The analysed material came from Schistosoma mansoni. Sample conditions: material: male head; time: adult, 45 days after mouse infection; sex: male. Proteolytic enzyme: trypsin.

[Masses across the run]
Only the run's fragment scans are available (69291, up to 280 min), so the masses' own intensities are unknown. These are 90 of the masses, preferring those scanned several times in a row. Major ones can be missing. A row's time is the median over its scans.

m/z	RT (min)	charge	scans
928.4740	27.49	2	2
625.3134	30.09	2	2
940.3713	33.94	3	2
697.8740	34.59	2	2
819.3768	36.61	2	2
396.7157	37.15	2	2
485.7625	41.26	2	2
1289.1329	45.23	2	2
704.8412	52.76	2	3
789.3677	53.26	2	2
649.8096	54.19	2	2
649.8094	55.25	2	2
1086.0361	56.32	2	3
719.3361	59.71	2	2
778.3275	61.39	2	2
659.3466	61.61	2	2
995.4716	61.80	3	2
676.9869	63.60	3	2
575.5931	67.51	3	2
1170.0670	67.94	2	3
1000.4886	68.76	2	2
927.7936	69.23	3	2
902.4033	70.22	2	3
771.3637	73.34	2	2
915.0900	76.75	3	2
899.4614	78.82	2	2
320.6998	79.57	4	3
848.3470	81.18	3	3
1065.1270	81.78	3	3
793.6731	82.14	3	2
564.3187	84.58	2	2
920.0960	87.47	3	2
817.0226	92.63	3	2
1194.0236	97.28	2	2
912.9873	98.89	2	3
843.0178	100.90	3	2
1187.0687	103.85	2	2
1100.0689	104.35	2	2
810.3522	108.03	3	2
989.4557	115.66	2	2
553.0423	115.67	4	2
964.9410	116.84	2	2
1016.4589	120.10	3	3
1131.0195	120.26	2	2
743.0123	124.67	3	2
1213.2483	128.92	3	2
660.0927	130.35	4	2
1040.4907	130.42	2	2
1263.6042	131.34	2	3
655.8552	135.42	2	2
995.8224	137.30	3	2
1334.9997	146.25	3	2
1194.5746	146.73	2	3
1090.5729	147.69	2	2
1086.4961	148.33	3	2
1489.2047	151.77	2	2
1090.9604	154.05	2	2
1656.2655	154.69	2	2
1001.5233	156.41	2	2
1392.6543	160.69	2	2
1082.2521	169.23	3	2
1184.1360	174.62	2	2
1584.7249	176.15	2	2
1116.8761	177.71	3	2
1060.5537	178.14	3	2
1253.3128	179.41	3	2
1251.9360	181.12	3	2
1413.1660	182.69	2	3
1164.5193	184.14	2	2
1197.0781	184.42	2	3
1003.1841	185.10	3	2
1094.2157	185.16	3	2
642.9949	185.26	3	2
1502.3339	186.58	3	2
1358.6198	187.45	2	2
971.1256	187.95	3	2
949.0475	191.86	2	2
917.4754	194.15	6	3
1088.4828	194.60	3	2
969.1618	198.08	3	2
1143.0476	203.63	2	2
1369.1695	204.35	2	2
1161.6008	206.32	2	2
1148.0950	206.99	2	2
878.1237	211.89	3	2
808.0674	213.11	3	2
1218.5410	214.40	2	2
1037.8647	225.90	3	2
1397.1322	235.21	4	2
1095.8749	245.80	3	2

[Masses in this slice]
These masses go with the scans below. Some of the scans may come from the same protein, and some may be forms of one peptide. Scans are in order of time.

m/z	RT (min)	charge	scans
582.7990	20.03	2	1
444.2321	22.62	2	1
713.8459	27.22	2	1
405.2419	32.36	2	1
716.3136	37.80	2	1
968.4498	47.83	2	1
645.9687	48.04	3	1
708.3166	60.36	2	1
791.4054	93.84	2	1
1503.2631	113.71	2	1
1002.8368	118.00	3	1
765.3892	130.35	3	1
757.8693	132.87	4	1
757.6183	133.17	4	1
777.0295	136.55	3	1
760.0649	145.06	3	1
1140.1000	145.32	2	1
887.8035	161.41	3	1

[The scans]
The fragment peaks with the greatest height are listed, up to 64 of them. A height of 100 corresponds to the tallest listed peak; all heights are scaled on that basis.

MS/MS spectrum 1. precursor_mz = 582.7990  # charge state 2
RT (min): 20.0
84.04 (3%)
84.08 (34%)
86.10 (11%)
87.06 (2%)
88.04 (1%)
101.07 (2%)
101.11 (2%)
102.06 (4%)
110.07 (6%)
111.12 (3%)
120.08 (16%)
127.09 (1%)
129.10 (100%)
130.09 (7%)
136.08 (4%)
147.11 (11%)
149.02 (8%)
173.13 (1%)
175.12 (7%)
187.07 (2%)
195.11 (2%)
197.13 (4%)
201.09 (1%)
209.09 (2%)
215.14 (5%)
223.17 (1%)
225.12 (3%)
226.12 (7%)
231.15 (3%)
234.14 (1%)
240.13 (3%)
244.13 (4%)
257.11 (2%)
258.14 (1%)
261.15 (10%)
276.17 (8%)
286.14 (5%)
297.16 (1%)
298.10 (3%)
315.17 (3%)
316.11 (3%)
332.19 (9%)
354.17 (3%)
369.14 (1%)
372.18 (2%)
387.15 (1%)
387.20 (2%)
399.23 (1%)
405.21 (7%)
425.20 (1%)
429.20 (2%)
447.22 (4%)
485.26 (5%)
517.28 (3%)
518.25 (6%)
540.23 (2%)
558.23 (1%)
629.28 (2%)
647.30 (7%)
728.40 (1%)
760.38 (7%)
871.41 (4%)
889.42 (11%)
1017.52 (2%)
Possible peptides: {"FKEIEADANK": 0.99}
Source protein: Putative polyadenylate binding protein (G4VPZ5)
Assignments:
84.04 (3%) imm(E-H2O)
84.08 (34%) imm(K-NH3)
86.10 (11%) imm(L/I)
87.06 (2%) imm(N)
88.04 (1%) imm(D)
101.07 (2%) ?
101.11 (2%) imm(K)
102.06 (4%) imm(E)
110.07 (6%) ?
111.12 (3%) ?
120.08 (16%) imm(F)
127.09 (1%) ?
129.10 (100%) y1-H2O
130.09 (7%) y1-NH3
136.08 (4%) ?
147.11 (11%) y1
149.02 (8%) ?
173.13 (1%) ?
175.12 (7%) ?
187.07 (2%) ?
195.11 (2%) ?
197.13 (4%) ?
201.09 (1%) ?
209.09 (2%) ?
215.14 (5%) ?
223.17 (1%) ?
225.12 (3%) ?
226.12 (7%) ?
231.15 (3%) ?
234.14 (1%) ?
240.13 (3%) ?
244.13 (4%) y2-NH3
257.11 (2%) ?
258.14 (1%) ?
261.15 (10%) y2
276.17 (8%) b2
286.14 (5%) ?
297.16 (1%) ?
298.10 (3%) int(EAD-H2O)
315.17 (3%) y3-NH3
316.11 (3%) int(EAD)
332.19 (9%) y3
354.17 (3%) ?
369.14 (1%) ?
372.18 (2%) y7-NH3++
387.15 (1%) int(EADA)
387.20 (2%) b3-H2O
399.23 (1%) ?
405.21 (7%) b3
425.20 (1%) ?
429.20 (2%) int(IEAD)
447.22 (4%) y4
485.26 (5%) ?
517.28 (3%) ?
518.25 (6%) ?
540.23 (2%) ?
558.23 (1%) ?
629.28 (2%) y6-H2O
647.30 (7%) y6
728.40 (1%) ?
760.38 (7%) y7
871.41 (4%) y8-H2O
889.42 (11%) y8
1017.52 (2%) y9

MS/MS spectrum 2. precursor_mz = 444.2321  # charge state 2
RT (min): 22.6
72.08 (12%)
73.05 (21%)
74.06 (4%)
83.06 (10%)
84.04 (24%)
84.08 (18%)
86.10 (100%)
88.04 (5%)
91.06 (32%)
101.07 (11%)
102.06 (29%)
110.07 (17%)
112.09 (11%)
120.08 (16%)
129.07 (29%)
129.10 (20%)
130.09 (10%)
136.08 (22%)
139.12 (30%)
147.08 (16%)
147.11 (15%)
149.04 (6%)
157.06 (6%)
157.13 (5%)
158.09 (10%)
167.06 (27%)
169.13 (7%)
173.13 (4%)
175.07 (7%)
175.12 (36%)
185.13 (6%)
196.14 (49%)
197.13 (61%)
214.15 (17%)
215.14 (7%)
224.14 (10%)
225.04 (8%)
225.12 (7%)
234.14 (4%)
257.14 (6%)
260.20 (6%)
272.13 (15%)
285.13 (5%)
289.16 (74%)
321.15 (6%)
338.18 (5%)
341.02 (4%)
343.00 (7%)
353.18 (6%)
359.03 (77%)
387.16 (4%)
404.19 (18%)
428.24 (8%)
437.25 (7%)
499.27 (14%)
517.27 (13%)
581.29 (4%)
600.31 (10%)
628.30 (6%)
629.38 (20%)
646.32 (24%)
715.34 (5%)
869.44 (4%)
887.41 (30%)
Possible peptides: {"QIEIDNR": 0.99}
Source protein: small monomeric GTPase (G4VE67)
Assignments:
72.08 (12%) ?
73.05 (21%) ?
74.06 (4%) ?
83.06 (10%) ?
84.04 (24%) imm(E-H2O)
84.08 (18%) ?
86.10 (100%) imm(L/I)
88.04 (5%) imm(D)
91.06 (32%) ?
101.07 (11%) a1
102.06 (29%) imm(E)
110.07 (17%) ?
112.09 (11%) imm(R-NH3)
120.08 (16%) ?
129.07 (29%) ?
129.10 (20%) ?
130.09 (10%) ?
136.08 (22%) ?
139.12 (30%) ?
147.08 (16%) ?
147.11 (15%) ?
149.04 (6%) ?
157.06 (6%) ?
157.13 (5%) ?
158.09 (10%) y1-NH3
167.06 (27%) ?
169.13 (7%) ?
173.13 (4%) ?
175.07 (7%) ?
175.12 (36%) y1
185.13 (6%) ?
196.14 (49%) ?
197.13 (61%) ?
214.15 (17%) a2
215.14 (7%) ?
224.14 (10%) b2-H2O
225.04 (8%) ?
225.12 (7%) b2-NH3
234.14 (4%) ?
257.14 (6%) ?
260.20 (6%) ?
272.13 (15%) y2-NH3
285.13 (5%) ?
289.16 (74%) y2
321.15 (6%) ?
338.18 (5%) ?
341.02 (4%) ?
343.00 (7%) ?
353.18 (6%) b3-H2O
359.03 (77%) ?
387.16 (4%) y3-NH3
404.19 (18%) y3
428.24 (8%) ?
437.25 (7%) ?
499.27 (14%) ?
517.27 (13%) y4
581.29 (4%) b5-H2O
600.31 (10%) ?
628.30 (6%) y5-H2O
629.38 (20%) ?
646.32 (24%) y5
715.34 (5%) ?
869.44 (4%) ?
887.41 (30%) ?

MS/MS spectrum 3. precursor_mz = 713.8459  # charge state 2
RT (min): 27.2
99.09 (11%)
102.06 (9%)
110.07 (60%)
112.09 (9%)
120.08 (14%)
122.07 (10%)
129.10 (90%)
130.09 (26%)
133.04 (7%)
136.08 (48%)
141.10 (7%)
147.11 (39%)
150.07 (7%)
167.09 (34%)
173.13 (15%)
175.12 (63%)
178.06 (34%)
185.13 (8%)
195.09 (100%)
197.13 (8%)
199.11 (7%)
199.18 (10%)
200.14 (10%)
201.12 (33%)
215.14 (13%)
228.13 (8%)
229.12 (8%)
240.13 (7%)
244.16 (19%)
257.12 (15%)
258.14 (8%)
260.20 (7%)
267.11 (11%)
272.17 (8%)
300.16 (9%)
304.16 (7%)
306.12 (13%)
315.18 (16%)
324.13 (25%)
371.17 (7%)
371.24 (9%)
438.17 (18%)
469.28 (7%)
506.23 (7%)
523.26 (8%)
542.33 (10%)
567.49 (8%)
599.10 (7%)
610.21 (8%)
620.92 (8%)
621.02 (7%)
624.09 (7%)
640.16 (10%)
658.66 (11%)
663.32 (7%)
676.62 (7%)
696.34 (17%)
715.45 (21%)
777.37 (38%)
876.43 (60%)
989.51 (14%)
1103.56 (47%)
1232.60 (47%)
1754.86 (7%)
Possible peptides: {"GHENIVNSC[+57.0215]AVAR": 0.99}
Source protein: U5 small nuclear ribonucleoprotein 40 kDa protein (G4VPH0)
Assignments:
99.09 (11%) ?
102.06 (9%) imm(E)
110.07 (60%) imm(H)
112.09 (9%) imm(R-NH3)
120.08 (14%) ?
122.07 (10%) ?
129.10 (90%) ?
130.09 (26%) ?
133.04 (7%) imm(C(cam))
136.08 (48%) ?
141.10 (7%) ?
147.11 (39%) ?
150.07 (7%) ?
167.09 (34%) a2
173.13 (15%) ?
175.12 (63%) y1
178.06 (34%) ?
185.13 (8%) ?
195.09 (100%) b2
197.13 (8%) ?
199.11 (7%) ?
199.18 (10%) ?
200.14 (10%) int(NI-CO)
201.12 (33%) ?
215.14 (13%) ?
228.13 (8%) int(NI)
229.12 (8%) ?
240.13 (7%) ?
244.16 (19%) ?
257.12 (15%) ?
258.14 (8%) ?
260.20 (7%) ?
267.11 (11%) int(HE)
272.17 (8%) ?
300.16 (9%) ?
304.16 (7%) ?
306.12 (13%) b3-H2O
315.18 (16%) ?
324.13 (25%) b3
371.17 (7%) ?
371.24 (9%) ?
438.17 (18%) b4
469.28 (7%) ?
506.23 (7%) ?
523.26 (8%) ?
542.33 (10%) ?
567.49 (8%) ?
599.10 (7%) ?
610.21 (8%) ?
620.92 (8%) ?
621.02 (7%) ?
624.09 (7%) ?
640.16 (10%) ?
658.66 (11%) ?
663.32 (7%) y6
676.62 (7%) ?
696.34 (17%) ?
715.45 (21%) ?
777.37 (38%) y7
876.43 (60%) y8
989.51 (14%) ?
1103.56 (47%) y10
1232.60 (47%) y11
1754.86 (7%) ?

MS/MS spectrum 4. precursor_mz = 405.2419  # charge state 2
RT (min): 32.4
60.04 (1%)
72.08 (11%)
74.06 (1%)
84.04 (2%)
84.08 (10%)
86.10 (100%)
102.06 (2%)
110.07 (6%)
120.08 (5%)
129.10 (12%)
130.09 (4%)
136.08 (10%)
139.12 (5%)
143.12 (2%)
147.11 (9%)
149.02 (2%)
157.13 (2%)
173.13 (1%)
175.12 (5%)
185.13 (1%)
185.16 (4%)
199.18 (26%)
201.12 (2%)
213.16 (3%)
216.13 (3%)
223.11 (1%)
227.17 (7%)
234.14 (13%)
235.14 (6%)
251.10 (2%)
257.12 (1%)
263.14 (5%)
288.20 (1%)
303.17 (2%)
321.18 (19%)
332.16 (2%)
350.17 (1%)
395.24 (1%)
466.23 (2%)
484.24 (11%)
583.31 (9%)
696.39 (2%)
Possible peptides: {"LLVYSSK": 0.99}
Source protein: Putative golgi reassembly stacking protein 2 (Grasp2) (A0A3Q0KSK0)
Assignments:
60.04 (1%) imm(S)
72.08 (11%) imm(V)
74.06 (1%) ?
84.04 (2%) ?
84.08 (10%) imm(K-NH3)
86.10 (100%) imm(L/I)
102.06 (2%) ?
110.07 (6%) ?
120.08 (5%) ?
129.10 (12%) y1-H2O
130.09 (4%) y1-NH3
136.08 (10%) imm(Y)
139.12 (5%) ?
143.12 (2%) ?
147.11 (9%) y1
149.02 (2%) ?
157.13 (2%) ?
173.13 (1%) ?
175.12 (5%) ?
185.13 (1%) ?
185.16 (4%) int(LV-CO)
199.18 (26%) a2
201.12 (2%) ?
213.16 (3%) int(LV)
216.13 (3%) y2-H2O
223.11 (1%) int(YS-CO)
227.17 (7%) b2
234.14 (13%) y2
235.14 (6%) int(VY-CO)
251.10 (2%) int(YS)
257.12 (1%) ?
263.14 (5%) int(VY)
288.20 (1%) ?
303.17 (2%) y3-H2O
321.18 (19%) y3
332.16 (2%) int(VYS-H2O)
350.17 (1%) int(VYS)
395.24 (1%) ?
466.23 (2%) y4-H2O
484.24 (11%) y4
583.31 (9%) y5
696.39 (2%) y6

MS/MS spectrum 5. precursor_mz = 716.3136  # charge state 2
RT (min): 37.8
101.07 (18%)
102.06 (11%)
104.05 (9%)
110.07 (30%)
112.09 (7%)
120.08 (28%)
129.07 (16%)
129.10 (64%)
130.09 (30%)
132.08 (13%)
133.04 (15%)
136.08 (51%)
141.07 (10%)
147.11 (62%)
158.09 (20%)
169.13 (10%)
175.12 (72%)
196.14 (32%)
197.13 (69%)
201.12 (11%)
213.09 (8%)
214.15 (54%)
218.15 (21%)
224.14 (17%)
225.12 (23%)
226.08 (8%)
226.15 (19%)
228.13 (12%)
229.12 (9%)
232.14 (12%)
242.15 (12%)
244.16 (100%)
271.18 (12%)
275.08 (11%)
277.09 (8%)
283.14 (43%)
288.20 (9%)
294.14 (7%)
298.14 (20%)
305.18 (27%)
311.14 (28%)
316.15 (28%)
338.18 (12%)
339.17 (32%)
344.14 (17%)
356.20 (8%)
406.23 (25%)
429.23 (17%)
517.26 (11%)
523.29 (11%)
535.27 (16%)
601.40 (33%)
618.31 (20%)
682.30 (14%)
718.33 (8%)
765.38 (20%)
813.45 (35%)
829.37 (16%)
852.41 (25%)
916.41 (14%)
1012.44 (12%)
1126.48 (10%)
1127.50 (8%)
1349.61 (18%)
Possible peptides: {"QLNC[+57.0215]SFM[+15.9949]ETSAK": 0.99}
Source protein: small monomeric GTPase (G4VE67)
Assignments:
101.07 (18%) a1
102.06 (11%) imm(E)
104.05 (9%) imm(M)
110.07 (30%) ?
112.09 (7%) ?
120.08 (28%) imm(F)
129.07 (16%) ?
129.10 (64%) y1-H2O
130.09 (30%) y1-NH3
132.08 (13%) ?
133.04 (15%) imm(C(cam))
136.08 (51%) ?
141.07 (10%) ?
147.11 (62%) y1
158.09 (20%) ?
169.13 (10%) ?
175.12 (72%) ?
196.14 (32%) ?
197.13 (69%) ?
201.12 (11%) y2-NH3
213.09 (8%) ?
214.15 (54%) a2
218.15 (21%) y2
224.14 (17%) b2-H2O
225.12 (23%) b2-NH3
226.08 (8%) ?
226.15 (19%) ?
228.13 (12%) ?
229.12 (9%) ?
232.14 (12%) ?
242.15 (12%) b2
244.16 (100%) ?
271.18 (12%) ?
275.08 (11%) ?
277.09 (8%) ?
283.14 (43%) ?
288.20 (9%) ?
294.14 (7%) ?
298.14 (20%) ?
305.18 (27%) y3
311.14 (28%) ?
316.15 (28%) ?
338.18 (12%) b3-H2O
339.17 (32%) b3-NH3
344.14 (17%) ?
356.20 (8%) b3
406.23 (25%) y4
429.23 (17%) ?
517.26 (11%) y5-H2O
523.29 (11%) ?
535.27 (16%) y5
601.40 (33%) ?
618.31 (20%) y6-CH4SO
682.30 (14%) y6
718.33 (8%) ?
765.38 (20%) y7-CH4SO
813.45 (35%) ?
829.37 (16%) y7
852.41 (25%) y8-CH4SO
916.41 (14%) y8
1012.44 (12%) y9-CH4SO
1126.48 (10%) y10-CH4SO
1127.50 (8%) ?
1349.61 (18%) ?

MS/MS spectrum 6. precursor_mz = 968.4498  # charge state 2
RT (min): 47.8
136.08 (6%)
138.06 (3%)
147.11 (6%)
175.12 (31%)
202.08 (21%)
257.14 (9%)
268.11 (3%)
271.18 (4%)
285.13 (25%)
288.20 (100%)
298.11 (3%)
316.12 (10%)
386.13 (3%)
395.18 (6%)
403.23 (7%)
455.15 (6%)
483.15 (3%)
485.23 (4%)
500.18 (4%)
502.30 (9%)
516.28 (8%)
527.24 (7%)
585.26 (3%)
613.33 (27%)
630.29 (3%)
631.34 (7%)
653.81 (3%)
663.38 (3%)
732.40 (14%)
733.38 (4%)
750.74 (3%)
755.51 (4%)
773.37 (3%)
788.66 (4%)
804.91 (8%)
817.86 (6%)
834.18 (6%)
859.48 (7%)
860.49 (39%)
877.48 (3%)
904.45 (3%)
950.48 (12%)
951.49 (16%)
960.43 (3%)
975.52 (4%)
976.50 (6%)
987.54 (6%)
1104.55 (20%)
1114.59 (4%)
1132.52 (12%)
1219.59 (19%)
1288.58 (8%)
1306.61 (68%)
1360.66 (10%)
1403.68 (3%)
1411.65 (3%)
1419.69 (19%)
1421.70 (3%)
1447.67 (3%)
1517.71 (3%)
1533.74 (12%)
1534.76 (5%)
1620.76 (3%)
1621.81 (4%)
Possible peptides: {"SNNSNLSDEDKTEVDLR": 0.99}
Source protein: Putative polyadenylate binding protein (G4VPZ5)
Assignments:
136.08 (6%) ?
138.06 (3%) ?
147.11 (6%) ?
175.12 (31%) y1
202.08 (21%) b2
257.14 (9%) ?
268.11 (3%) ?
271.18 (4%) y2-NH3
285.13 (25%) ?
288.20 (100%) y2
298.11 (3%) b3-H2O
316.12 (10%) b3
386.13 (3%) b4-NH3
395.18 (6%) ?
403.23 (7%) y3
455.15 (6%) ?
483.15 (3%) ?
485.23 (4%) ?
500.18 (4%) ?
502.30 (9%) y4
516.28 (8%) ?
527.24 (7%) ?
585.26 (3%) ?
613.33 (27%) y5-H2O
630.29 (3%) b6
631.34 (7%) y5
653.81 (3%) y11++
663.38 (3%) ?
732.40 (14%) y6
733.38 (4%) ?
750.74 (3%) ?
755.51 (4%) ?
773.37 (3%) ?
788.66 (4%) ?
804.91 (8%) ?
817.86 (6%) ?
834.18 (6%) ?
859.48 (7%) ?
860.49 (39%) y7
877.48 (3%) ?
904.45 (3%) ?
950.48 (12%) ?
951.49 (16%) ?
960.43 (3%) ?
975.52 (4%) y8
976.50 (6%) ?
987.54 (6%) ?
1104.55 (20%) y9
1114.59 (4%) ?
1132.52 (12%) ?
1219.59 (19%) y10
1288.58 (8%) ?
1306.61 (68%) y11
1360.66 (10%) ?
1403.68 (3%) ?
1411.65 (3%) ?
1419.69 (19%) y12
1421.70 (3%) ?
1447.67 (3%) ?
1517.71 (3%) ?
1533.74 (12%) y13
1534.76 (5%) ?
1620.76 (3%) y14
1621.81 (4%) ?

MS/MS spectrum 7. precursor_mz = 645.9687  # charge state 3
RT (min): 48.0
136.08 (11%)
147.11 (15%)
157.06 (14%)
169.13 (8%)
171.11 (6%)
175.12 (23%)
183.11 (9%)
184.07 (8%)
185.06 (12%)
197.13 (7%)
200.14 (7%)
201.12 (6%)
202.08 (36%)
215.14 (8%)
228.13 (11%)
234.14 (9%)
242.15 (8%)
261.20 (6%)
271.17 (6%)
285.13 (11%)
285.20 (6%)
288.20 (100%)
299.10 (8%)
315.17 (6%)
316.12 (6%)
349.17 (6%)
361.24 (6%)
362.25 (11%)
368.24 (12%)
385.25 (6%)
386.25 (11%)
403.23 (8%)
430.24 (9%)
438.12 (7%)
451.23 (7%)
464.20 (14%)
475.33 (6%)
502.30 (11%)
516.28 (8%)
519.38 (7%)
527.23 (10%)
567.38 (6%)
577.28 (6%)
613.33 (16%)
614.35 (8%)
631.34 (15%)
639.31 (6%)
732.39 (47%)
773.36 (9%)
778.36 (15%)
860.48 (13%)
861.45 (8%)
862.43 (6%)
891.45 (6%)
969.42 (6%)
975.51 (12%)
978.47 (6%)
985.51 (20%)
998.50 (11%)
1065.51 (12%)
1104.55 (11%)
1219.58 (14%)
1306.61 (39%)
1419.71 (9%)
The same neutral mass as scan 6, in a different charge state and at about the same time. Recurring here: scan 6's y4, y5, y6, y7, y8, y9, y10 and y11.
Possible peptides: {"SNNSNLSDEDKTEVDLR": 0.99}
Source protein: Putative polyadenylate binding protein (G4VPZ5)
Assignments:
136.08 (11%) ?
147.11 (15%) ?
157.06 (14%) ?
169.13 (8%) ?
171.11 (6%) ?
175.12 (23%) y1
183.11 (9%) int(LS-H2O)
184.07 (8%) b2-H2O
185.06 (12%) b2-NH3
197.13 (7%) ?
200.14 (7%) int(NL-CO)
201.12 (6%) int(LS)
202.08 (36%) b2
215.14 (8%) ?
228.13 (11%) int(NL)
234.14 (9%) ?
242.15 (8%) ?
261.20 (6%) ?
271.17 (6%) y2-NH3
285.13 (11%) ?
285.20 (6%) ?
288.20 (100%) y2
299.10 (8%) b3-NH3
315.17 (6%) int(SNL)
316.12 (6%) b3
349.17 (6%) ?
361.24 (6%) ?
362.25 (11%) ?
368.24 (12%) ?
385.25 (6%) ?
386.25 (11%) ?
403.23 (8%) y3
430.24 (9%) ?
438.12 (7%) ?
451.23 (7%) ?
464.20 (14%) ?
475.33 (6%) ?
502.30 (11%) y4
516.28 (8%) ?
519.38 (7%) ?
527.23 (10%) ?
567.38 (6%) ?
577.28 (6%) ?
613.33 (16%) y5-H2O
614.35 (8%) ?
631.34 (15%) y5
639.31 (6%) ?
732.39 (47%) y6
773.36 (9%) ?
778.36 (15%) ?
860.48 (13%) y7
861.45 (8%) ?
862.43 (6%) ?
891.45 (6%) ?
969.42 (6%) ?
975.51 (12%) y8
978.47 (6%) ?
985.51 (20%) ?
998.50 (11%) ?
1065.51 (12%) ?
1104.55 (11%) y9
1219.58 (14%) y10
1306.61 (39%) y11
1419.71 (9%) ?

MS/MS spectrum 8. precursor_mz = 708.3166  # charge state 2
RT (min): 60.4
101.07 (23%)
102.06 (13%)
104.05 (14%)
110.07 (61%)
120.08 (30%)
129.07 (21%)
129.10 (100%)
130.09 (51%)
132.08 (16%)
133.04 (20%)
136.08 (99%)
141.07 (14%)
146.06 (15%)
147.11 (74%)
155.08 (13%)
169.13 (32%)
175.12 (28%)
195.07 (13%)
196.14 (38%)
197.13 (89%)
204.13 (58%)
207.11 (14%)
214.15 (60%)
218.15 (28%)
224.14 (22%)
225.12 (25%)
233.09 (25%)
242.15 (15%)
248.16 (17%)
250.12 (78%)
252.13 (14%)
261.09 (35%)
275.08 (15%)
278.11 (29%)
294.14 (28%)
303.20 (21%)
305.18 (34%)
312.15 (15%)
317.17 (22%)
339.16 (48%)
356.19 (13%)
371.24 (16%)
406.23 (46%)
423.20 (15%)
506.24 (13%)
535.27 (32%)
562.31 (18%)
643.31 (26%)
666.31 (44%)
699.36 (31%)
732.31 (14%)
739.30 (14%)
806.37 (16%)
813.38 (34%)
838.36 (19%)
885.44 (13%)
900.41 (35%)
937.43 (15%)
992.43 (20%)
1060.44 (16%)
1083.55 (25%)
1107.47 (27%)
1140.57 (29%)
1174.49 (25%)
Against scan 5, the neutral mass is about 15.99 Da lighter. The peaks in common include that scan's b2, b3, y1, y2, y3, y4 and y5. Shifted by that mass: scan 5's y6 to 666.31, y7 to 813.38, y8 to 900.41.
Possible peptides: {"QLNC[+57.0215]SFMETSAK": 0.99}
Source protein: small monomeric GTPase (G4VE67)
Assignments:
101.07 (23%) a1
102.06 (13%) imm(E)
104.05 (14%) imm(M)
110.07 (61%) ?
120.08 (30%) imm(F)
129.07 (21%) ?
129.10 (100%) y1-H2O
130.09 (51%) y1-NH3
132.08 (16%) ?
133.04 (20%) imm(C(cam))
136.08 (99%) ?
141.07 (14%) ?
146.06 (15%) ?
147.11 (74%) y1
155.08 (13%) ?
169.13 (32%) ?
175.12 (28%) ?
195.07 (13%) ?
196.14 (38%) ?
197.13 (89%) ?
204.13 (58%) ?
207.11 (14%) ?
214.15 (60%) a2
218.15 (28%) y2
224.14 (22%) b2-H2O
225.12 (25%) b2-NH3
233.09 (25%) ?
242.15 (15%) b2
248.16 (17%) ?
250.12 (78%) ?
252.13 (14%) ?
261.09 (35%) ?
275.08 (15%) ?
278.11 (29%) ?
294.14 (28%) ?
303.20 (21%) ?
305.18 (34%) y3
312.15 (15%) ?
317.17 (22%) ?
339.16 (48%) b3-NH3
356.19 (13%) b3
371.24 (16%) ?
406.23 (46%) y4
423.20 (15%) ?
506.24 (13%) ?
535.27 (32%) y5
562.31 (18%) ?
643.31 (26%) ?
666.31 (44%) y6
699.36 (31%) ?
732.31 (14%) b6-H2O
739.30 (14%) ?
806.37 (16%) ?
813.38 (34%) y7
838.36 (19%) ?
885.44 (13%) ?
900.41 (35%) y8
937.43 (15%) ?
992.43 (20%) ?
1060.44 (16%) y9
1083.55 (25%) ?
1107.47 (27%) ?
1140.57 (29%) ?
1174.49 (25%) y10

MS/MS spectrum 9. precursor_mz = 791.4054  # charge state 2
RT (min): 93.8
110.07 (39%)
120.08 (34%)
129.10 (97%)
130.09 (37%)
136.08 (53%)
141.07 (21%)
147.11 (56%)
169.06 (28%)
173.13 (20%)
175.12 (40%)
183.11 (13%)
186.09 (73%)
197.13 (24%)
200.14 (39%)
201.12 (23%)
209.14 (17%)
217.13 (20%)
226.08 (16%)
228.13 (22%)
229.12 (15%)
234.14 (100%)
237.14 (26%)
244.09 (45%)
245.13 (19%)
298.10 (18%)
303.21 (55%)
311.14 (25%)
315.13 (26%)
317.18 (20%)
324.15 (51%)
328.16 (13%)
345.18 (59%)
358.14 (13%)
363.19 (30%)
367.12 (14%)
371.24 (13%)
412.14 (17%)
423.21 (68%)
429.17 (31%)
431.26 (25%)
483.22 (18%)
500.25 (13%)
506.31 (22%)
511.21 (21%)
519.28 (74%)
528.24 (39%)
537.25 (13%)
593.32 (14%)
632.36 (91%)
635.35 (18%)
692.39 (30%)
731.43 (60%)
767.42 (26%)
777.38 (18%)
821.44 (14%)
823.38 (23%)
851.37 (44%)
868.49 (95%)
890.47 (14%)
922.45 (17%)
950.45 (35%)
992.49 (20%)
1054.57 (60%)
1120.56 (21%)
Possible peptides: {"ANENVWHVLGVESK": 0.99}
Source protein: Putative golgi reassembly stacking protein 2 (Grasp2) (A0A3Q0KSK0)
Assignments:
110.07 (39%) imm(H)
120.08 (34%) ?
129.10 (97%) y1-H2O
130.09 (37%) y1-NH3
136.08 (53%) ?
141.07 (21%) ?
147.11 (56%) y1
169.06 (28%) b2-NH3
173.13 (20%) ?
175.12 (40%) ?
183.11 (13%) ?
186.09 (73%) b2
197.13 (24%) ?
200.14 (39%) ?
201.12 (23%) int(VE-CO)
209.14 (17%) int(HV-CO)
217.13 (20%) ?
226.08 (16%) int(NE-H2O)
228.13 (22%) ?
229.12 (15%) int(VE)
234.14 (100%) y2
237.14 (26%) int(HV)
244.09 (45%) int(NE)
245.13 (19%) ?
298.10 (18%) b3-NH3
303.21 (55%) ?
311.14 (25%) ?
315.13 (26%) b3
317.18 (20%) ?
324.15 (51%) int(WH)
328.16 (13%) ?
345.18 (59%) y3-H2O
358.14 (13%) int(NEN)
363.19 (30%) y3
367.12 (14%) ?
371.24 (13%) ?
412.14 (17%) b4-NH3
423.21 (68%) int(VWH)
429.17 (31%) b4
431.26 (25%) ?
483.22 (18%) ?
500.25 (13%) a5
506.31 (22%) ?
511.21 (21%) b5-NH3
519.28 (74%) y5
528.24 (39%) b5
537.25 (13%) ?
593.32 (14%) ?
632.36 (91%) y6
635.35 (18%) ?
692.39 (30%) ?
731.43 (60%) y7
767.42 (26%) ?
777.38 (18%) ?
821.44 (14%) ?
823.38 (23%) a7
851.37 (44%) b7
868.49 (95%) y8
890.47 (14%) ?
922.45 (17%) a8
950.45 (35%) b8
992.49 (20%) ?
1054.57 (60%) y9
1120.56 (21%) b10

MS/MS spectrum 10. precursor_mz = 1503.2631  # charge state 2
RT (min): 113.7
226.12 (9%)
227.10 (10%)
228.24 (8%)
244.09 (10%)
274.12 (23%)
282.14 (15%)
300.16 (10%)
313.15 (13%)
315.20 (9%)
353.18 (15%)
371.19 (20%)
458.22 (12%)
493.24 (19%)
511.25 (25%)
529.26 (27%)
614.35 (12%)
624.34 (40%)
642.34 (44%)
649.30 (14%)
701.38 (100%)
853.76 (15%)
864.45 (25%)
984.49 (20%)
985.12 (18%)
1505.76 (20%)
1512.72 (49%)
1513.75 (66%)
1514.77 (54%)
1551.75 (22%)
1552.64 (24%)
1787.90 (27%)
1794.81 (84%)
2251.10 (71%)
Possible peptides: {"IPTTASALPESSPQLPNNVSHYPQESLK": 0.60}
Source protein: Putative golgi reassembly stacking protein 2 (Grasp2) (A0A3Q0KSK0), if the peptide is right
Assignments:
226.12 (9%) ?
227.10 (10%) ?
228.24 (8%) ?
244.09 (10%) ?
274.12 (23%) ?
282.14 (15%) int(PTT-H2O)
300.16 (10%) int(PTT)
313.15 (13%) int(SPQ)
315.20 (9%) ?
353.18 (15%) ?
371.19 (20%) int(PTTA)
458.22 (12%) int(QESL)
493.24 (19%) ?
511.25 (25%) ?
529.26 (27%) int(PTTASA)
614.35 (12%) a7
624.34 (40%) b7-H2O
642.34 (44%) b7
649.30 (14%) ?
701.38 (100%) y6
853.76 (15%) ?
864.45 (25%) y7
984.49 (20%) y8-NH3
985.12 (18%) ?
1505.76 (20%) ?
1512.72 (49%) y13
1513.75 (66%) ?
1514.77 (54%) ?
1551.75 (22%) ?
1552.64 (24%) ?
1787.90 (27%) ?
1794.81 (84%) ?
2251.10 (71%) y20

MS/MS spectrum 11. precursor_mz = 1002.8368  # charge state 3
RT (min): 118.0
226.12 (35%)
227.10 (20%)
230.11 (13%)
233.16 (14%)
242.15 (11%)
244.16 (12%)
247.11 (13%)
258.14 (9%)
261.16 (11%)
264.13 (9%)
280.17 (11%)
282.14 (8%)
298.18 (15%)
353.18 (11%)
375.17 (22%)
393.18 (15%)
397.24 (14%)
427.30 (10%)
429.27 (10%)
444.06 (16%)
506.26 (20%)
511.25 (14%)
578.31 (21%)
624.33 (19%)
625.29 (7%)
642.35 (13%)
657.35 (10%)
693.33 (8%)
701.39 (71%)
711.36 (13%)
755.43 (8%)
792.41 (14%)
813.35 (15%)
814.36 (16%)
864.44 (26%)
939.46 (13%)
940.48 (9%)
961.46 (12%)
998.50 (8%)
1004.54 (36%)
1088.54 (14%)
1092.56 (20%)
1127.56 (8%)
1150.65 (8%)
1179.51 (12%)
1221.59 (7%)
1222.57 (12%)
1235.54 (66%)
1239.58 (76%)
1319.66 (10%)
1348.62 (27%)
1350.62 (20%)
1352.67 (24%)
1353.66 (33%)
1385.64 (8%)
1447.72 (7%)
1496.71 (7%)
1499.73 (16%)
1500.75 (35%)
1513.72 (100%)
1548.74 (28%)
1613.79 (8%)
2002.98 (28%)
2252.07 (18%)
Possible peptides: {"IPTTASALPESSPQLPNN[+0.9840]VSHYPQESLK": 0.35, "IPTTASALPESSPQLPN[+0.9840]NVSHYPQESLK": 0.20}
The peaks do not settle the modification site.
Source protein: Putative golgi reassembly stacking protein 2 (Grasp2) (A0A3Q0KSK0), if the peptide is right
Assignments for the first candidate:
226.12 (35%) ?
227.10 (20%) ?
230.11 (13%) int(ASA)
233.16 (14%) ?
242.15 (11%) ?
244.16 (12%) ?
247.11 (13%) ?
258.14 (9%) ?
261.16 (11%) ?
264.13 (9%) ?
280.17 (11%) ?
282.14 (8%) ?
298.18 (15%) ?
353.18 (11%) ?
375.17 (22%) ?
393.18 (15%) ?
397.24 (14%) ?
427.30 (10%) ?
429.27 (10%) ?
444.06 (16%) ?
506.26 (20%) ?
511.25 (14%) ?
578.31 (21%) ?
624.33 (19%) b7-H2O
625.29 (7%) ?
642.35 (13%) b7
657.35 (10%) ?
693.33 (8%) ?
701.39 (71%) y6
711.36 (13%) ?
755.43 (8%) b8
792.41 (14%) ?
813.35 (15%) ?
814.36 (16%) ?
864.44 (26%) y7
939.46 (13%) ?
940.48 (9%) ?
961.46 (12%) y17-NH3++
998.50 (8%) ?
1004.54 (36%) ?
1088.54 (14%) y9
1092.56 (20%) ?
1127.56 (8%) ?
1150.65 (8%) ?
1179.51 (12%) ?
1221.59 (7%) ?
1222.57 (12%) ?
1235.54 (66%) ?
1239.58 (76%) ?
1319.66 (10%) ?
1348.62 (27%) ?
1350.62 (20%) ?
1352.67 (24%) ?
1353.66 (33%) ?
1385.64 (8%) ?
1447.72 (7%) ?
1496.71 (7%) y13-NH3
1499.73 (16%) ?
1500.75 (35%) ?
1513.72 (100%) y13
1548.74 (28%) ?
1613.79 (8%) ?
2002.98 (28%) ?
2252.07 (18%) y20

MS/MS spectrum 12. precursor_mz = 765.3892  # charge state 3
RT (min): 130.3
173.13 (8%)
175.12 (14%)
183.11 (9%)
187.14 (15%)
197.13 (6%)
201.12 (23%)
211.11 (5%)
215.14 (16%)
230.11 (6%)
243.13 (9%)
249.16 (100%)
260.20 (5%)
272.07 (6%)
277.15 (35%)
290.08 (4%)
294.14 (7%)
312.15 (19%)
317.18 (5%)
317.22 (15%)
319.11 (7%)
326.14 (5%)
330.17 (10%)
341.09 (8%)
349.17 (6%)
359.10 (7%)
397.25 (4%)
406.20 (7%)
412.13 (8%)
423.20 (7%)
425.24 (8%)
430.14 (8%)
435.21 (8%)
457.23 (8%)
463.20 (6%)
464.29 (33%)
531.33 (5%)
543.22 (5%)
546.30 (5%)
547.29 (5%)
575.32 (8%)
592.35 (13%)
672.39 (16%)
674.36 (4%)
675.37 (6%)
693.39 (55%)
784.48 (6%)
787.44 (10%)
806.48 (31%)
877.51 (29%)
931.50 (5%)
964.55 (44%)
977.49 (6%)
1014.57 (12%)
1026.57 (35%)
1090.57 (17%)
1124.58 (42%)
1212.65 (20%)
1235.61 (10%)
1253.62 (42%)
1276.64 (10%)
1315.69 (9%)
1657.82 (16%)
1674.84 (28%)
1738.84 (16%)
Possible peptides: {"EVTLIPNNHWGGQGLM[+15.9949]GVSIR": 0.90}
Source protein: Putative golgi reassembly stacking protein 2 (Grasp2) (A0A3Q0KSK0)
Assignments:
173.13 (8%) ?
175.12 (14%) y1
183.11 (9%) ?
187.14 (15%) ?
197.13 (6%) ?
201.12 (23%) a2
211.11 (5%) b2-H2O
215.14 (16%) ?
230.11 (6%) ?
243.13 (9%) ?
249.16 (100%) ?
260.20 (5%) ?
272.07 (6%) ?
277.15 (35%) ?
290.08 (4%) ?
294.14 (7%) ?
312.15 (19%) b3-H2O
317.18 (5%) ?
317.22 (15%) ?
319.11 (7%) ?
326.14 (5%) ?
330.17 (10%) b3
341.09 (8%) ?
349.17 (6%) ?
359.10 (7%) ?
397.25 (4%) ?
406.20 (7%) ?
412.13 (8%) ?
423.20 (7%) ?
425.24 (8%) b4-H2O
430.14 (8%) ?
435.21 (8%) ?
457.23 (8%) ?
463.20 (6%) ?
464.29 (33%) ?
531.33 (5%) y5
543.22 (5%) ?
546.30 (5%) ?
547.29 (5%) ?
575.32 (8%) ?
592.35 (13%) ?
672.39 (16%) ?
674.36 (4%) ?
675.37 (6%) ?
693.39 (55%) ?
784.48 (6%) ?
787.44 (10%) ?
806.48 (31%) ?
877.51 (29%) ?
931.50 (5%) ?
964.55 (44%) ?
977.49 (6%) ?
1014.57 (12%) ?
1026.57 (35%) y11-CH4SO
1090.57 (17%) y11
1124.58 (42%) ?
1212.65 (20%) y12-CH4SO
1235.61 (10%) ?
1253.62 (42%) ?
1276.64 (10%) y12
1315.69 (9%) ?
1657.82 (16%) ?
1674.84 (28%) y16-CH4SO
1738.84 (16%) y16

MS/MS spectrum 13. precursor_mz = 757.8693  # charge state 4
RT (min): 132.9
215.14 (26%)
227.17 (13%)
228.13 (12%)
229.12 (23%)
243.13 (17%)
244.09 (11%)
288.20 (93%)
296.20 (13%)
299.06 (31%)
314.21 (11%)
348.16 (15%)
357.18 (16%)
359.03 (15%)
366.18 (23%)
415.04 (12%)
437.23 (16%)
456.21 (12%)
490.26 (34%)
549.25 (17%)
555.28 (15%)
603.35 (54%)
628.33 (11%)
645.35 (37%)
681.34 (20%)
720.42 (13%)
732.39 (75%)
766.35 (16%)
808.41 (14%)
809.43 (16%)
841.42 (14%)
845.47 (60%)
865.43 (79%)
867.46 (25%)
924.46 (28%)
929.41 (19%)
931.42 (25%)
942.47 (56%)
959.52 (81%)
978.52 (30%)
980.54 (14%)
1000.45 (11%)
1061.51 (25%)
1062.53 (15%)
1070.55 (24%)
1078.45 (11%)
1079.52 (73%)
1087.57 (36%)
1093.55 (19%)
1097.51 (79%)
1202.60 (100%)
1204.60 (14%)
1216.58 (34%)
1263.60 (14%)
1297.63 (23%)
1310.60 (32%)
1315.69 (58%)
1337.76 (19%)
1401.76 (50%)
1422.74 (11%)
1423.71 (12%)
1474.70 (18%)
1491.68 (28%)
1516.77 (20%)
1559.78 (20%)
Possible peptides: {"EVHLKPDSNWGGNGLLGC[+57.0215]DIGYGYLHR picked at isotope +1": 0.75, "EVHLKPDSNWGGN[+0.9840]GLLGC[+57.0215]DIGYGYLHR": 0.10}
The extra dalton could be deamidation or an isotope peak.
Source protein: Putative golgi reassembly stacking protein 2 (Grasp2) (A0A3Q0KSK0)
Assignments for the first candidate:
215.14 (26%) ?
227.17 (13%) ?
228.13 (12%) ?
229.12 (23%) b2
243.13 (17%) ?
244.09 (11%) ?
288.20 (93%) ?
296.20 (13%) ?
299.06 (31%) ?
314.21 (11%) ?
348.16 (15%) b3-H2O
357.18 (16%) ?
359.03 (15%) ?
366.18 (23%) b3
415.04 (12%) ?
437.23 (16%) ?
456.21 (12%) ?
490.26 (34%) ?
549.25 (17%) ?
555.28 (15%) ?
603.35 (54%) ?
628.33 (11%) ?
645.35 (37%) y5
681.34 (20%) ?
720.42 (13%) ?
732.39 (75%) ?
766.35 (16%) ?
808.41 (14%) y6
809.43 (16%) ?
841.42 (14%) ?
845.47 (60%) ?
865.43 (79%) y7
867.46 (25%) ?
924.46 (28%) ?
929.41 (19%) ?
931.42 (25%) ?
942.47 (56%) ?
959.52 (81%) ?
978.52 (30%) y8
980.54 (14%) ?
1000.45 (11%) ?
1061.51 (25%) y19++
1062.53 (15%) ?
1070.55 (24%) ?
1078.45 (11%) ?
1079.52 (73%) ?
1087.57 (36%) ?
1093.55 (19%) y9
1097.51 (79%) ?
1202.60 (100%) ?
1204.60 (14%) ?
1216.58 (34%) ?
1263.60 (14%) b11
1297.63 (23%) ?
1310.60 (32%) y11
1315.69 (58%) ?
1337.76 (19%) ?
1401.76 (50%) ?
1422.74 (11%) ?
1423.71 (12%) ?
1474.70 (18%) b14-NH3
1491.68 (28%) b14
1516.77 (20%) ?
1559.78 (20%) ?

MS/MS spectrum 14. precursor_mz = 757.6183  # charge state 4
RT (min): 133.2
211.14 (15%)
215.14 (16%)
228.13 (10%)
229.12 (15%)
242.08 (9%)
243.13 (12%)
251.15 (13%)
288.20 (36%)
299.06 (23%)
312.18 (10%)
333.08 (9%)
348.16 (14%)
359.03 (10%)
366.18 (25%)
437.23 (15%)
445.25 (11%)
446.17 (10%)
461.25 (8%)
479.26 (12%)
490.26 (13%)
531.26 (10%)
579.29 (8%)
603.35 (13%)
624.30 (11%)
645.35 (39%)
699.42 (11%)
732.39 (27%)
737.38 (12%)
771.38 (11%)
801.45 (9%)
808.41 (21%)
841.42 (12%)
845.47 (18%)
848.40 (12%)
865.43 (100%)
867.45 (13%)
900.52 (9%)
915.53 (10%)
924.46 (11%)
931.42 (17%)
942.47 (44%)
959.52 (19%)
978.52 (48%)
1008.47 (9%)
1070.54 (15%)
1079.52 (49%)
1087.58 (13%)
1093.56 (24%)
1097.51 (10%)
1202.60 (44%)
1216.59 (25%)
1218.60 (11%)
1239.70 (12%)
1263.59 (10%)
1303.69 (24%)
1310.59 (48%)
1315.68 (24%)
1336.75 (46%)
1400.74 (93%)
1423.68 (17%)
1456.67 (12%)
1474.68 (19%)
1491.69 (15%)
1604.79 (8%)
Possible peptides: {"EVHLKPDSNWGGNGLLGC[+57.0215]DIGYGYLHR": 0.99}
Source protein: Putative golgi reassembly stacking protein 2 (Grasp2) (A0A3Q0KSK0)
Assignments:
211.14 (15%) ?
215.14 (16%) ?
228.13 (10%) ?
229.12 (15%) b2
242.08 (9%) ?
243.13 (12%) ?
251.15 (13%) ?
288.20 (36%) ?
299.06 (23%) ?
312.18 (10%) y2
333.08 (9%) int(GC[+57.0215]D)
348.16 (14%) b3-H2O
359.03 (10%) ?
366.18 (25%) b3
437.23 (15%) ?
445.25 (11%) ?
446.17 (10%) int(LGC[+57.0215]D)
461.25 (8%) b4-H2O
479.26 (12%) b4
490.26 (13%) ?
531.26 (10%) ?
579.29 (8%) ?
603.35 (13%) ?
624.30 (11%) ?
645.35 (39%) y5
699.42 (11%) ?
732.39 (27%) ?
737.38 (12%) ?
771.38 (11%) ?
801.45 (9%) ?
808.41 (21%) y6
841.42 (12%) ?
845.47 (18%) ?
848.40 (12%) y7-NH3
865.43 (100%) y7
867.45 (13%) ?
900.52 (9%) ?
915.53 (10%) ?
924.46 (11%) ?
931.42 (17%) ?
942.47 (44%) ?
959.52 (19%) ?
978.52 (48%) y8
1008.47 (9%) ?
1070.54 (15%) ?
1079.52 (49%) ?
1087.58 (13%) ?
1093.56 (24%) y9
1097.51 (10%) ?
1202.60 (44%) ?
1216.59 (25%) ?
1218.60 (11%) ?
1239.70 (12%) ?
1263.59 (10%) ?
1303.69 (24%) ?
1310.59 (48%) y11
1315.68 (24%) ?
1336.75 (46%) ?
1400.74 (93%) ?
1423.68 (17%) y12
1456.67 (12%) ?
1474.68 (19%) b14-NH3
1491.69 (15%) b14
1604.79 (8%) b15

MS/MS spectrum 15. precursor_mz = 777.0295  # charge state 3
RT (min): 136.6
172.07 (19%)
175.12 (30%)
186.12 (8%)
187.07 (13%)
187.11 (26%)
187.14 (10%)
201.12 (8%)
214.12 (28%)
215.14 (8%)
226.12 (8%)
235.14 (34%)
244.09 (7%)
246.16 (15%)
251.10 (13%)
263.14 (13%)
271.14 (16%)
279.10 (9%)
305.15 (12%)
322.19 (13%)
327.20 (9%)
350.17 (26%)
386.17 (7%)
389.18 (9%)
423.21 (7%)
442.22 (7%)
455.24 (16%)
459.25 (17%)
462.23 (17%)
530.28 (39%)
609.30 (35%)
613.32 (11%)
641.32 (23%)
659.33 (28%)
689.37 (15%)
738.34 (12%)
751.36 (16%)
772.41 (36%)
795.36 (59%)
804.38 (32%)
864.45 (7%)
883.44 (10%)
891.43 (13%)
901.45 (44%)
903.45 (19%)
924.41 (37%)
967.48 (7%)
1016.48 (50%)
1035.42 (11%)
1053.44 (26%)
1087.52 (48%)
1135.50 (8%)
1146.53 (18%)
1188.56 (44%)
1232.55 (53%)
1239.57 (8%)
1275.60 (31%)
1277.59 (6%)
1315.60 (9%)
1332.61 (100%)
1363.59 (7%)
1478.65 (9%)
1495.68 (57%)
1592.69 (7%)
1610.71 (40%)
Possible peptides: {"SVYVGNVDYGSTADELEAHFR": 0.99}
Source protein: Putative polyadenylate binding protein (G4VPZ5)
Assignments:
172.07 (19%) int(GN)
175.12 (30%) y1
186.12 (8%) int(NV-CO)
187.07 (13%) int(AD)
187.11 (26%) b2
187.14 (10%) ?
201.12 (8%) ?
214.12 (28%) int(NV)
215.14 (8%) ?
226.12 (8%) ?
235.14 (34%) int(VY-CO)
244.09 (7%) ?
246.16 (15%) ?
251.10 (13%) int(DY-CO)
263.14 (13%) int(VY)
271.14 (16%) int(VGN)
279.10 (9%) int(DY)
305.15 (12%) ?
322.19 (13%) y2
327.20 (9%) ?
350.17 (26%) b3
386.17 (7%) int(GNVD)
389.18 (9%) ?
423.21 (7%) ?
442.22 (7%) y3-NH3
455.24 (16%) ?
459.25 (17%) y3
462.23 (17%) ?
530.28 (39%) y4
609.30 (35%) ?
613.32 (11%) ?
641.32 (23%) y5-H2O
659.33 (28%) y5
689.37 (15%) ?
738.34 (12%) ?
751.36 (16%) ?
772.41 (36%) y6
795.36 (59%) ?
804.38 (32%) ?
864.45 (7%) ?
883.44 (10%) y7-H2O
891.43 (13%) ?
901.45 (44%) y7
903.45 (19%) ?
924.41 (37%) ?
967.48 (7%) ?
1016.48 (50%) y8
1035.42 (11%) ?
1053.44 (26%) ?
1087.52 (48%) y9
1135.50 (8%) ?
1146.53 (18%) ?
1188.56 (44%) y10
1232.55 (53%) ?
1239.57 (8%) ?
1275.60 (31%) y11
1277.59 (6%) ?
1315.60 (9%) y12-NH3
1332.61 (100%) y12
1363.59 (7%) ?
1478.65 (9%) y13-NH3
1495.68 (57%) y13
1592.69 (7%) y14-H2O
1610.71 (40%) y14

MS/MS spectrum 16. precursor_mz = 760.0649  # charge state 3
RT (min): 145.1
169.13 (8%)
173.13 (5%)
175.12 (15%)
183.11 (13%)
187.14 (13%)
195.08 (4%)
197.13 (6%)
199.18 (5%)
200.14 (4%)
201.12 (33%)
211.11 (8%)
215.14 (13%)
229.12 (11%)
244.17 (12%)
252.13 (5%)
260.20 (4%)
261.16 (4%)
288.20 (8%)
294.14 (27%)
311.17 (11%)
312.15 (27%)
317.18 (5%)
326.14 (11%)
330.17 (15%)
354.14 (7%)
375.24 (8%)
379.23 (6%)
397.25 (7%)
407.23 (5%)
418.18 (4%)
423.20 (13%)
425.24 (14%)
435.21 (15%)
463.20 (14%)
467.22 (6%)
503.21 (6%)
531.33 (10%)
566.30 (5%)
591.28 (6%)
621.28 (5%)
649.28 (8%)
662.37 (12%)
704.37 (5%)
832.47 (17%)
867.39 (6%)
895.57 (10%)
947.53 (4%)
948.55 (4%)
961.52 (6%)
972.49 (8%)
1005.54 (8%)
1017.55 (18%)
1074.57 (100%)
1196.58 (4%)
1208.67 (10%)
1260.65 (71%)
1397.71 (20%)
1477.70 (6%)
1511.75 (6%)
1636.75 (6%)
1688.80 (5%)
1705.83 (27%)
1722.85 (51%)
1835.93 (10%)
Compared with scan 12, this peptide measures about 15.97 Da lighter. Shared peaks include that scan's b3, y1 and y5. Moved by the same mass: that scan's y11 to 1074.57, y12 to 1260.65, y16 to 1722.85.
Possible peptides: {"EVTLIPNNHWGGQGLMGVSIR": 0.99}
Source protein: Putative golgi reassembly stacking protein 2 (Grasp2) (A0A3Q0KSK0)
Assignments:
169.13 (8%) ?
173.13 (5%) ?
175.12 (15%) y1
183.11 (13%) ?
187.14 (13%) int(TL-CO)
195.08 (4%) ?
197.13 (6%) int(TL-H2O)
199.18 (5%) ?
200.14 (4%) ?
201.12 (33%) a2
211.11 (8%) b2-H2O
215.14 (13%) int(TL)
229.12 (11%) b2
244.17 (12%) ?
252.13 (5%) ?
260.20 (4%) ?
261.16 (4%) ?
288.20 (8%) y2
294.14 (27%) ?
311.17 (11%) ?
312.15 (27%) b3-H2O
317.18 (5%) ?
326.14 (11%) int(PNN)
330.17 (15%) b3
354.14 (7%) ?
375.24 (8%) y3
379.23 (6%) ?
397.25 (7%) ?
407.23 (5%) ?
418.18 (4%) ?
423.20 (13%) ?
425.24 (14%) b4-H2O
435.21 (15%) ?
463.20 (14%) int(PNNH)
467.22 (6%) ?
503.21 (6%) ?
531.33 (10%) y5
566.30 (5%) ?
591.28 (6%) ?
621.28 (5%) ?
649.28 (8%) int(PNNHW)
662.37 (12%) y6
704.37 (5%) ?
832.47 (17%) y8
867.39 (6%) ?
895.57 (10%) ?
947.53 (4%) ?
948.55 (4%) ?
961.52 (6%) ?
972.49 (8%) ?
1005.54 (8%) ?
1017.55 (18%) y10
1074.57 (100%) y11
1196.58 (4%) ?
1208.67 (10%) ?
1260.65 (71%) y12
1397.71 (20%) y13
1477.70 (6%) ?
1511.75 (6%) y14
1636.75 (6%) ?
1688.80 (5%) ?
1705.83 (27%) y16-NH3
1722.85 (51%) y16
1835.93 (10%) y17

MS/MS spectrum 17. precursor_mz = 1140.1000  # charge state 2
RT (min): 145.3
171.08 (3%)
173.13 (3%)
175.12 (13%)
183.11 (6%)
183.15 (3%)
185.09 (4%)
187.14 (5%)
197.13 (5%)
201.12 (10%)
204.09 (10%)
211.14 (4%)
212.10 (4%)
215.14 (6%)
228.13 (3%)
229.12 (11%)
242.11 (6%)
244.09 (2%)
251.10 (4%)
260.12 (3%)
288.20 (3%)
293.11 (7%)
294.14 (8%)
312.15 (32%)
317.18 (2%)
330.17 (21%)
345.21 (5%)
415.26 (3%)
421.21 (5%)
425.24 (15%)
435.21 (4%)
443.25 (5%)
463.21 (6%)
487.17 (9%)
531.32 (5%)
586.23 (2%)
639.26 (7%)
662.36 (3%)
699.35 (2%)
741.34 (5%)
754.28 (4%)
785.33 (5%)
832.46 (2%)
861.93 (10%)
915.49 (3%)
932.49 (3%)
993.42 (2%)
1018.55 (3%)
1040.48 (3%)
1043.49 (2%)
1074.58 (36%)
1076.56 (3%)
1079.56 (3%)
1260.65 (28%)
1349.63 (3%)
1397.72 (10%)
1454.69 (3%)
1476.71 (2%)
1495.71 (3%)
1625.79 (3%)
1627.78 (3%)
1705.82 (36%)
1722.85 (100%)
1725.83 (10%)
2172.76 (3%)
Possible peptides: {"EVTLIPNNHWGGQGLMGVSIR picked at isotope +1": 0.99}
Source protein: Putative golgi reassembly stacking protein 2 (Grasp2) (A0A3Q0KSK0)
Assignments:
171.08 (3%) ?
173.13 (3%) ?
175.12 (13%) y1
183.11 (6%) ?
183.15 (3%) int(IP-CO)
185.09 (4%) ?
187.14 (5%) int(TL-CO)
197.13 (5%) int(TL-H2O)
201.12 (10%) a2
204.09 (10%) ?
211.14 (4%) int(IP)
212.10 (4%) int(PN)
215.14 (6%) int(TL)
228.13 (3%) ?
229.12 (11%) b2
242.11 (6%) ?
244.09 (2%) ?
251.10 (4%) ?
260.12 (3%) ?
288.20 (3%) y2
293.11 (7%) ?
294.14 (8%) ?
312.15 (32%) b3-H2O
317.18 (2%) ?
330.17 (21%) b3
345.21 (5%) ?
415.26 (3%) a4
421.21 (5%) ?
425.24 (15%) b4-H2O
435.21 (4%) ?
443.25 (5%) b4
463.21 (6%) int(PNNH)
487.17 (9%) ?
531.32 (5%) y5
586.23 (2%) ?
639.26 (7%) ?
662.36 (3%) y6
699.35 (2%) ?
741.34 (5%) ?
754.28 (4%) ?
785.33 (5%) ?
832.46 (2%) y8
861.93 (10%) y16++
915.49 (3%) ?
932.49 (3%) ?
993.42 (2%) ?
1018.55 (3%) ?
1040.48 (3%) ?
1043.49 (2%) ?
1074.58 (36%) y11
1076.56 (3%) ?
1079.56 (3%) ?
1260.65 (28%) y12
1349.63 (3%) ?
1397.72 (10%) y13
1454.69 (3%) ?
1476.71 (2%) ?
1495.71 (3%) ?
1625.79 (3%) y15
1627.78 (3%) ?
1705.82 (36%) y16-NH3
1722.85 (100%) y16
1725.83 (10%) ?
2172.76 (3%) ?

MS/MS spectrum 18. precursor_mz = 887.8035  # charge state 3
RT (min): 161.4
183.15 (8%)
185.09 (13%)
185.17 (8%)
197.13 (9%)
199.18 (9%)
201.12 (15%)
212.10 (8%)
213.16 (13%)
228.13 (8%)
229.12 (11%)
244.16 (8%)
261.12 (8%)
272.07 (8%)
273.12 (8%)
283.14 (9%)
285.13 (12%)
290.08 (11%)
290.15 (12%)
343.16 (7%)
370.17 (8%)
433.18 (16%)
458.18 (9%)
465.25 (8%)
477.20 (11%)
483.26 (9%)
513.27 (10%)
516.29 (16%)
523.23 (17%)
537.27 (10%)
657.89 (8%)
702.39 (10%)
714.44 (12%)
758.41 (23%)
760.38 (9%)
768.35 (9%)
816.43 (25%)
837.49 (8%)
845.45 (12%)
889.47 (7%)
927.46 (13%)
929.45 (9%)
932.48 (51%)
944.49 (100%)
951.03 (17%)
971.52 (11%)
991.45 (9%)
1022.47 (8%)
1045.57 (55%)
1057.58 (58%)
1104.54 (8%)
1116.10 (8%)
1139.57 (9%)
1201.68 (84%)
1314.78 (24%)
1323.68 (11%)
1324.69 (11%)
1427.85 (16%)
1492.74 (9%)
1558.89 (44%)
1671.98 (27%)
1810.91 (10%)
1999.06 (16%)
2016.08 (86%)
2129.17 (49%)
Possible peptides: {"SPANLAGLKPYTDYIIGANSVLNNR": 0.90}
Source protein: Putative golgi reassembly stacking protein 2 (Grasp2) (A0A3Q0KSK0)
Assignments:
183.15 (8%) ?
185.09 (13%) b2
185.17 (8%) ?
197.13 (9%) ?
199.18 (9%) ?
201.12 (15%) ?
212.10 (8%) ?
213.16 (13%) ?
228.13 (8%) a3
229.12 (11%) ?
244.16 (8%) ?
261.12 (8%) ?
272.07 (8%) ?
273.12 (8%) int(ANS)
283.14 (9%) int(PAN)
285.13 (12%) ?
290.08 (11%) ?
290.15 (12%) ?
343.16 (7%) ?
370.17 (8%) b4
433.18 (16%) ?
458.18 (9%) ?
465.25 (8%) b5-H2O
477.20 (11%) int(PYTD)
483.26 (9%) b5
513.27 (10%) ?
516.29 (16%) y4
523.23 (17%) ?
537.27 (10%) b6-NH3
657.89 (8%) ?
702.39 (10%) y6
714.44 (12%) ?
758.41 (23%) ?
760.38 (9%) ?
768.35 (9%) ?
816.43 (25%) y7
837.49 (8%) ?
845.45 (12%) ?
889.47 (7%) ?
927.46 (13%) y9-NH3
929.45 (9%) ?
932.48 (51%) ?
944.49 (100%) y9
951.03 (17%) ?
971.52 (11%) b19-H2O++
991.45 (9%) ?
1022.47 (8%) ?
1045.57 (55%) y19-H2O++
1057.58 (58%) y10
1104.54 (8%) ?
1116.10 (8%) ?
1139.57 (9%) ?
1201.68 (84%) ?
1314.78 (24%) ?
1323.68 (11%) ?
1324.69 (11%) ?
1427.85 (16%) ?
1492.74 (9%) ?
1558.89 (44%) ?
1671.98 (27%) ?
1810.91 (10%) ?
1999.06 (16%) ?
2016.08 (86%) ?
2129.17 (49%) ?

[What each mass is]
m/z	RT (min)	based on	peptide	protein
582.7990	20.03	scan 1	FKEIEADANK	Putative polyadenylate binding protein (G4VPZ5)
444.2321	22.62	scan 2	QIEIDNR	small monomeric GTPase (G4VE67)
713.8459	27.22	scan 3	GHENIVNSC[+57.0215]AVAR	U5 small nuclear ribonucleoprotein 40 kDa protein (G4VPH0)
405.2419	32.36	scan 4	LLVYSSK	Putative golgi reassembly stacking protein 2 (Grasp2) (A0A3Q0KSK0)
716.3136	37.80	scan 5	QLNC[+57.0215]SFM[+15.9949]ETSAK	small monomeric GTPase (G4VE67)
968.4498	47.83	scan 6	SNNSNLSDEDKTEVDLR	Putative polyadenylate binding protein (G4VPZ5)
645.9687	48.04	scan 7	SNNSNLSDEDKTEVDLR	Putative polyadenylate binding protein (G4VPZ5)
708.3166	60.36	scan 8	QLNC[+57.0215]SFMETSAK	small monomeric GTPase (G4VE67)
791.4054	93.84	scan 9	ANENVWHVLGVESK	Putative golgi reassembly stacking protein 2 (Grasp2) (A0A3Q0KSK0)
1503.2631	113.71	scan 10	IPTTASALPESSPQLPNNVSHYPQESLK (uncertain)	Putative golgi reassembly stacking protein 2 (Grasp2) (A0A3Q0KSK0), if the peptide is right
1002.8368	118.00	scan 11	IPTTASALPESSPQLPNN[+0.9840]VSHYPQESLK (only a guess)	Putative golgi reassembly stacking protein 2 (Grasp2) (A0A3Q0KSK0), if the peptide is right
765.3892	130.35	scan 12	EVTLIPNNHWGGQGLM[+15.9949]GVSIR	Putative golgi reassembly stacking protein 2 (Grasp2) (A0A3Q0KSK0)
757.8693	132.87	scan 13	EVHLKPDSNWGGNGLLGC[+57.0215]DIGYGYLHR picked at isotope +1 (uncertain)	Putative golgi reassembly stacking protein 2 (Grasp2) (A0A3Q0KSK0)
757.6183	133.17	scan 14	EVHLKPDSNWGGNGLLGC[+57.0215]DIGYGYLHR	Putative golgi reassembly stacking protein 2 (Grasp2) (A0A3Q0KSK0)
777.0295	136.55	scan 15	SVYVGNVDYGSTADELEAHFR	Putative polyadenylate binding protein (G4VPZ5)
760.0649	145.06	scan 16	EVTLIPNNHWGGQGLMGVSIR	Putative golgi reassembly stacking protein 2 (Grasp2) (A0A3Q0KSK0)
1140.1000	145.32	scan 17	EVTLIPNNHWGGQGLMGVSIR picked at isotope +1	Putative golgi reassembly stacking protein 2 (Grasp2) (A0A3Q0KSK0)
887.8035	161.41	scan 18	SPANLAGLKPYTDYIIGANSVLNNR	Putative golgi reassembly stacking protein 2 (Grasp2) (A0A3Q0KSK0)

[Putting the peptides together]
- Scans 1, 6, 7 and 15: 3 peptides of Putative polyadenylate binding protein (G4VPZ5). These scans cover residues 45-54 and 79-116 of its 223 residues.
- Scans 2, 5 and 8: 2 peptides of small monomeric GTPase (G4VE67). These scans cover residues 43-49 and 137-148 of its 183 residues.
- Scans 4, 9, 12, 13, 14, 16, 17 and 18: 5 peptides of Putative golgi reassembly stacking protein 2 (Grasp2) (A0A3Q0KSK0). These scans cover residues 69-75, 81-101, 108-146 and 175-201 of its 427 residues. Scans 10 and 11 may belong here too.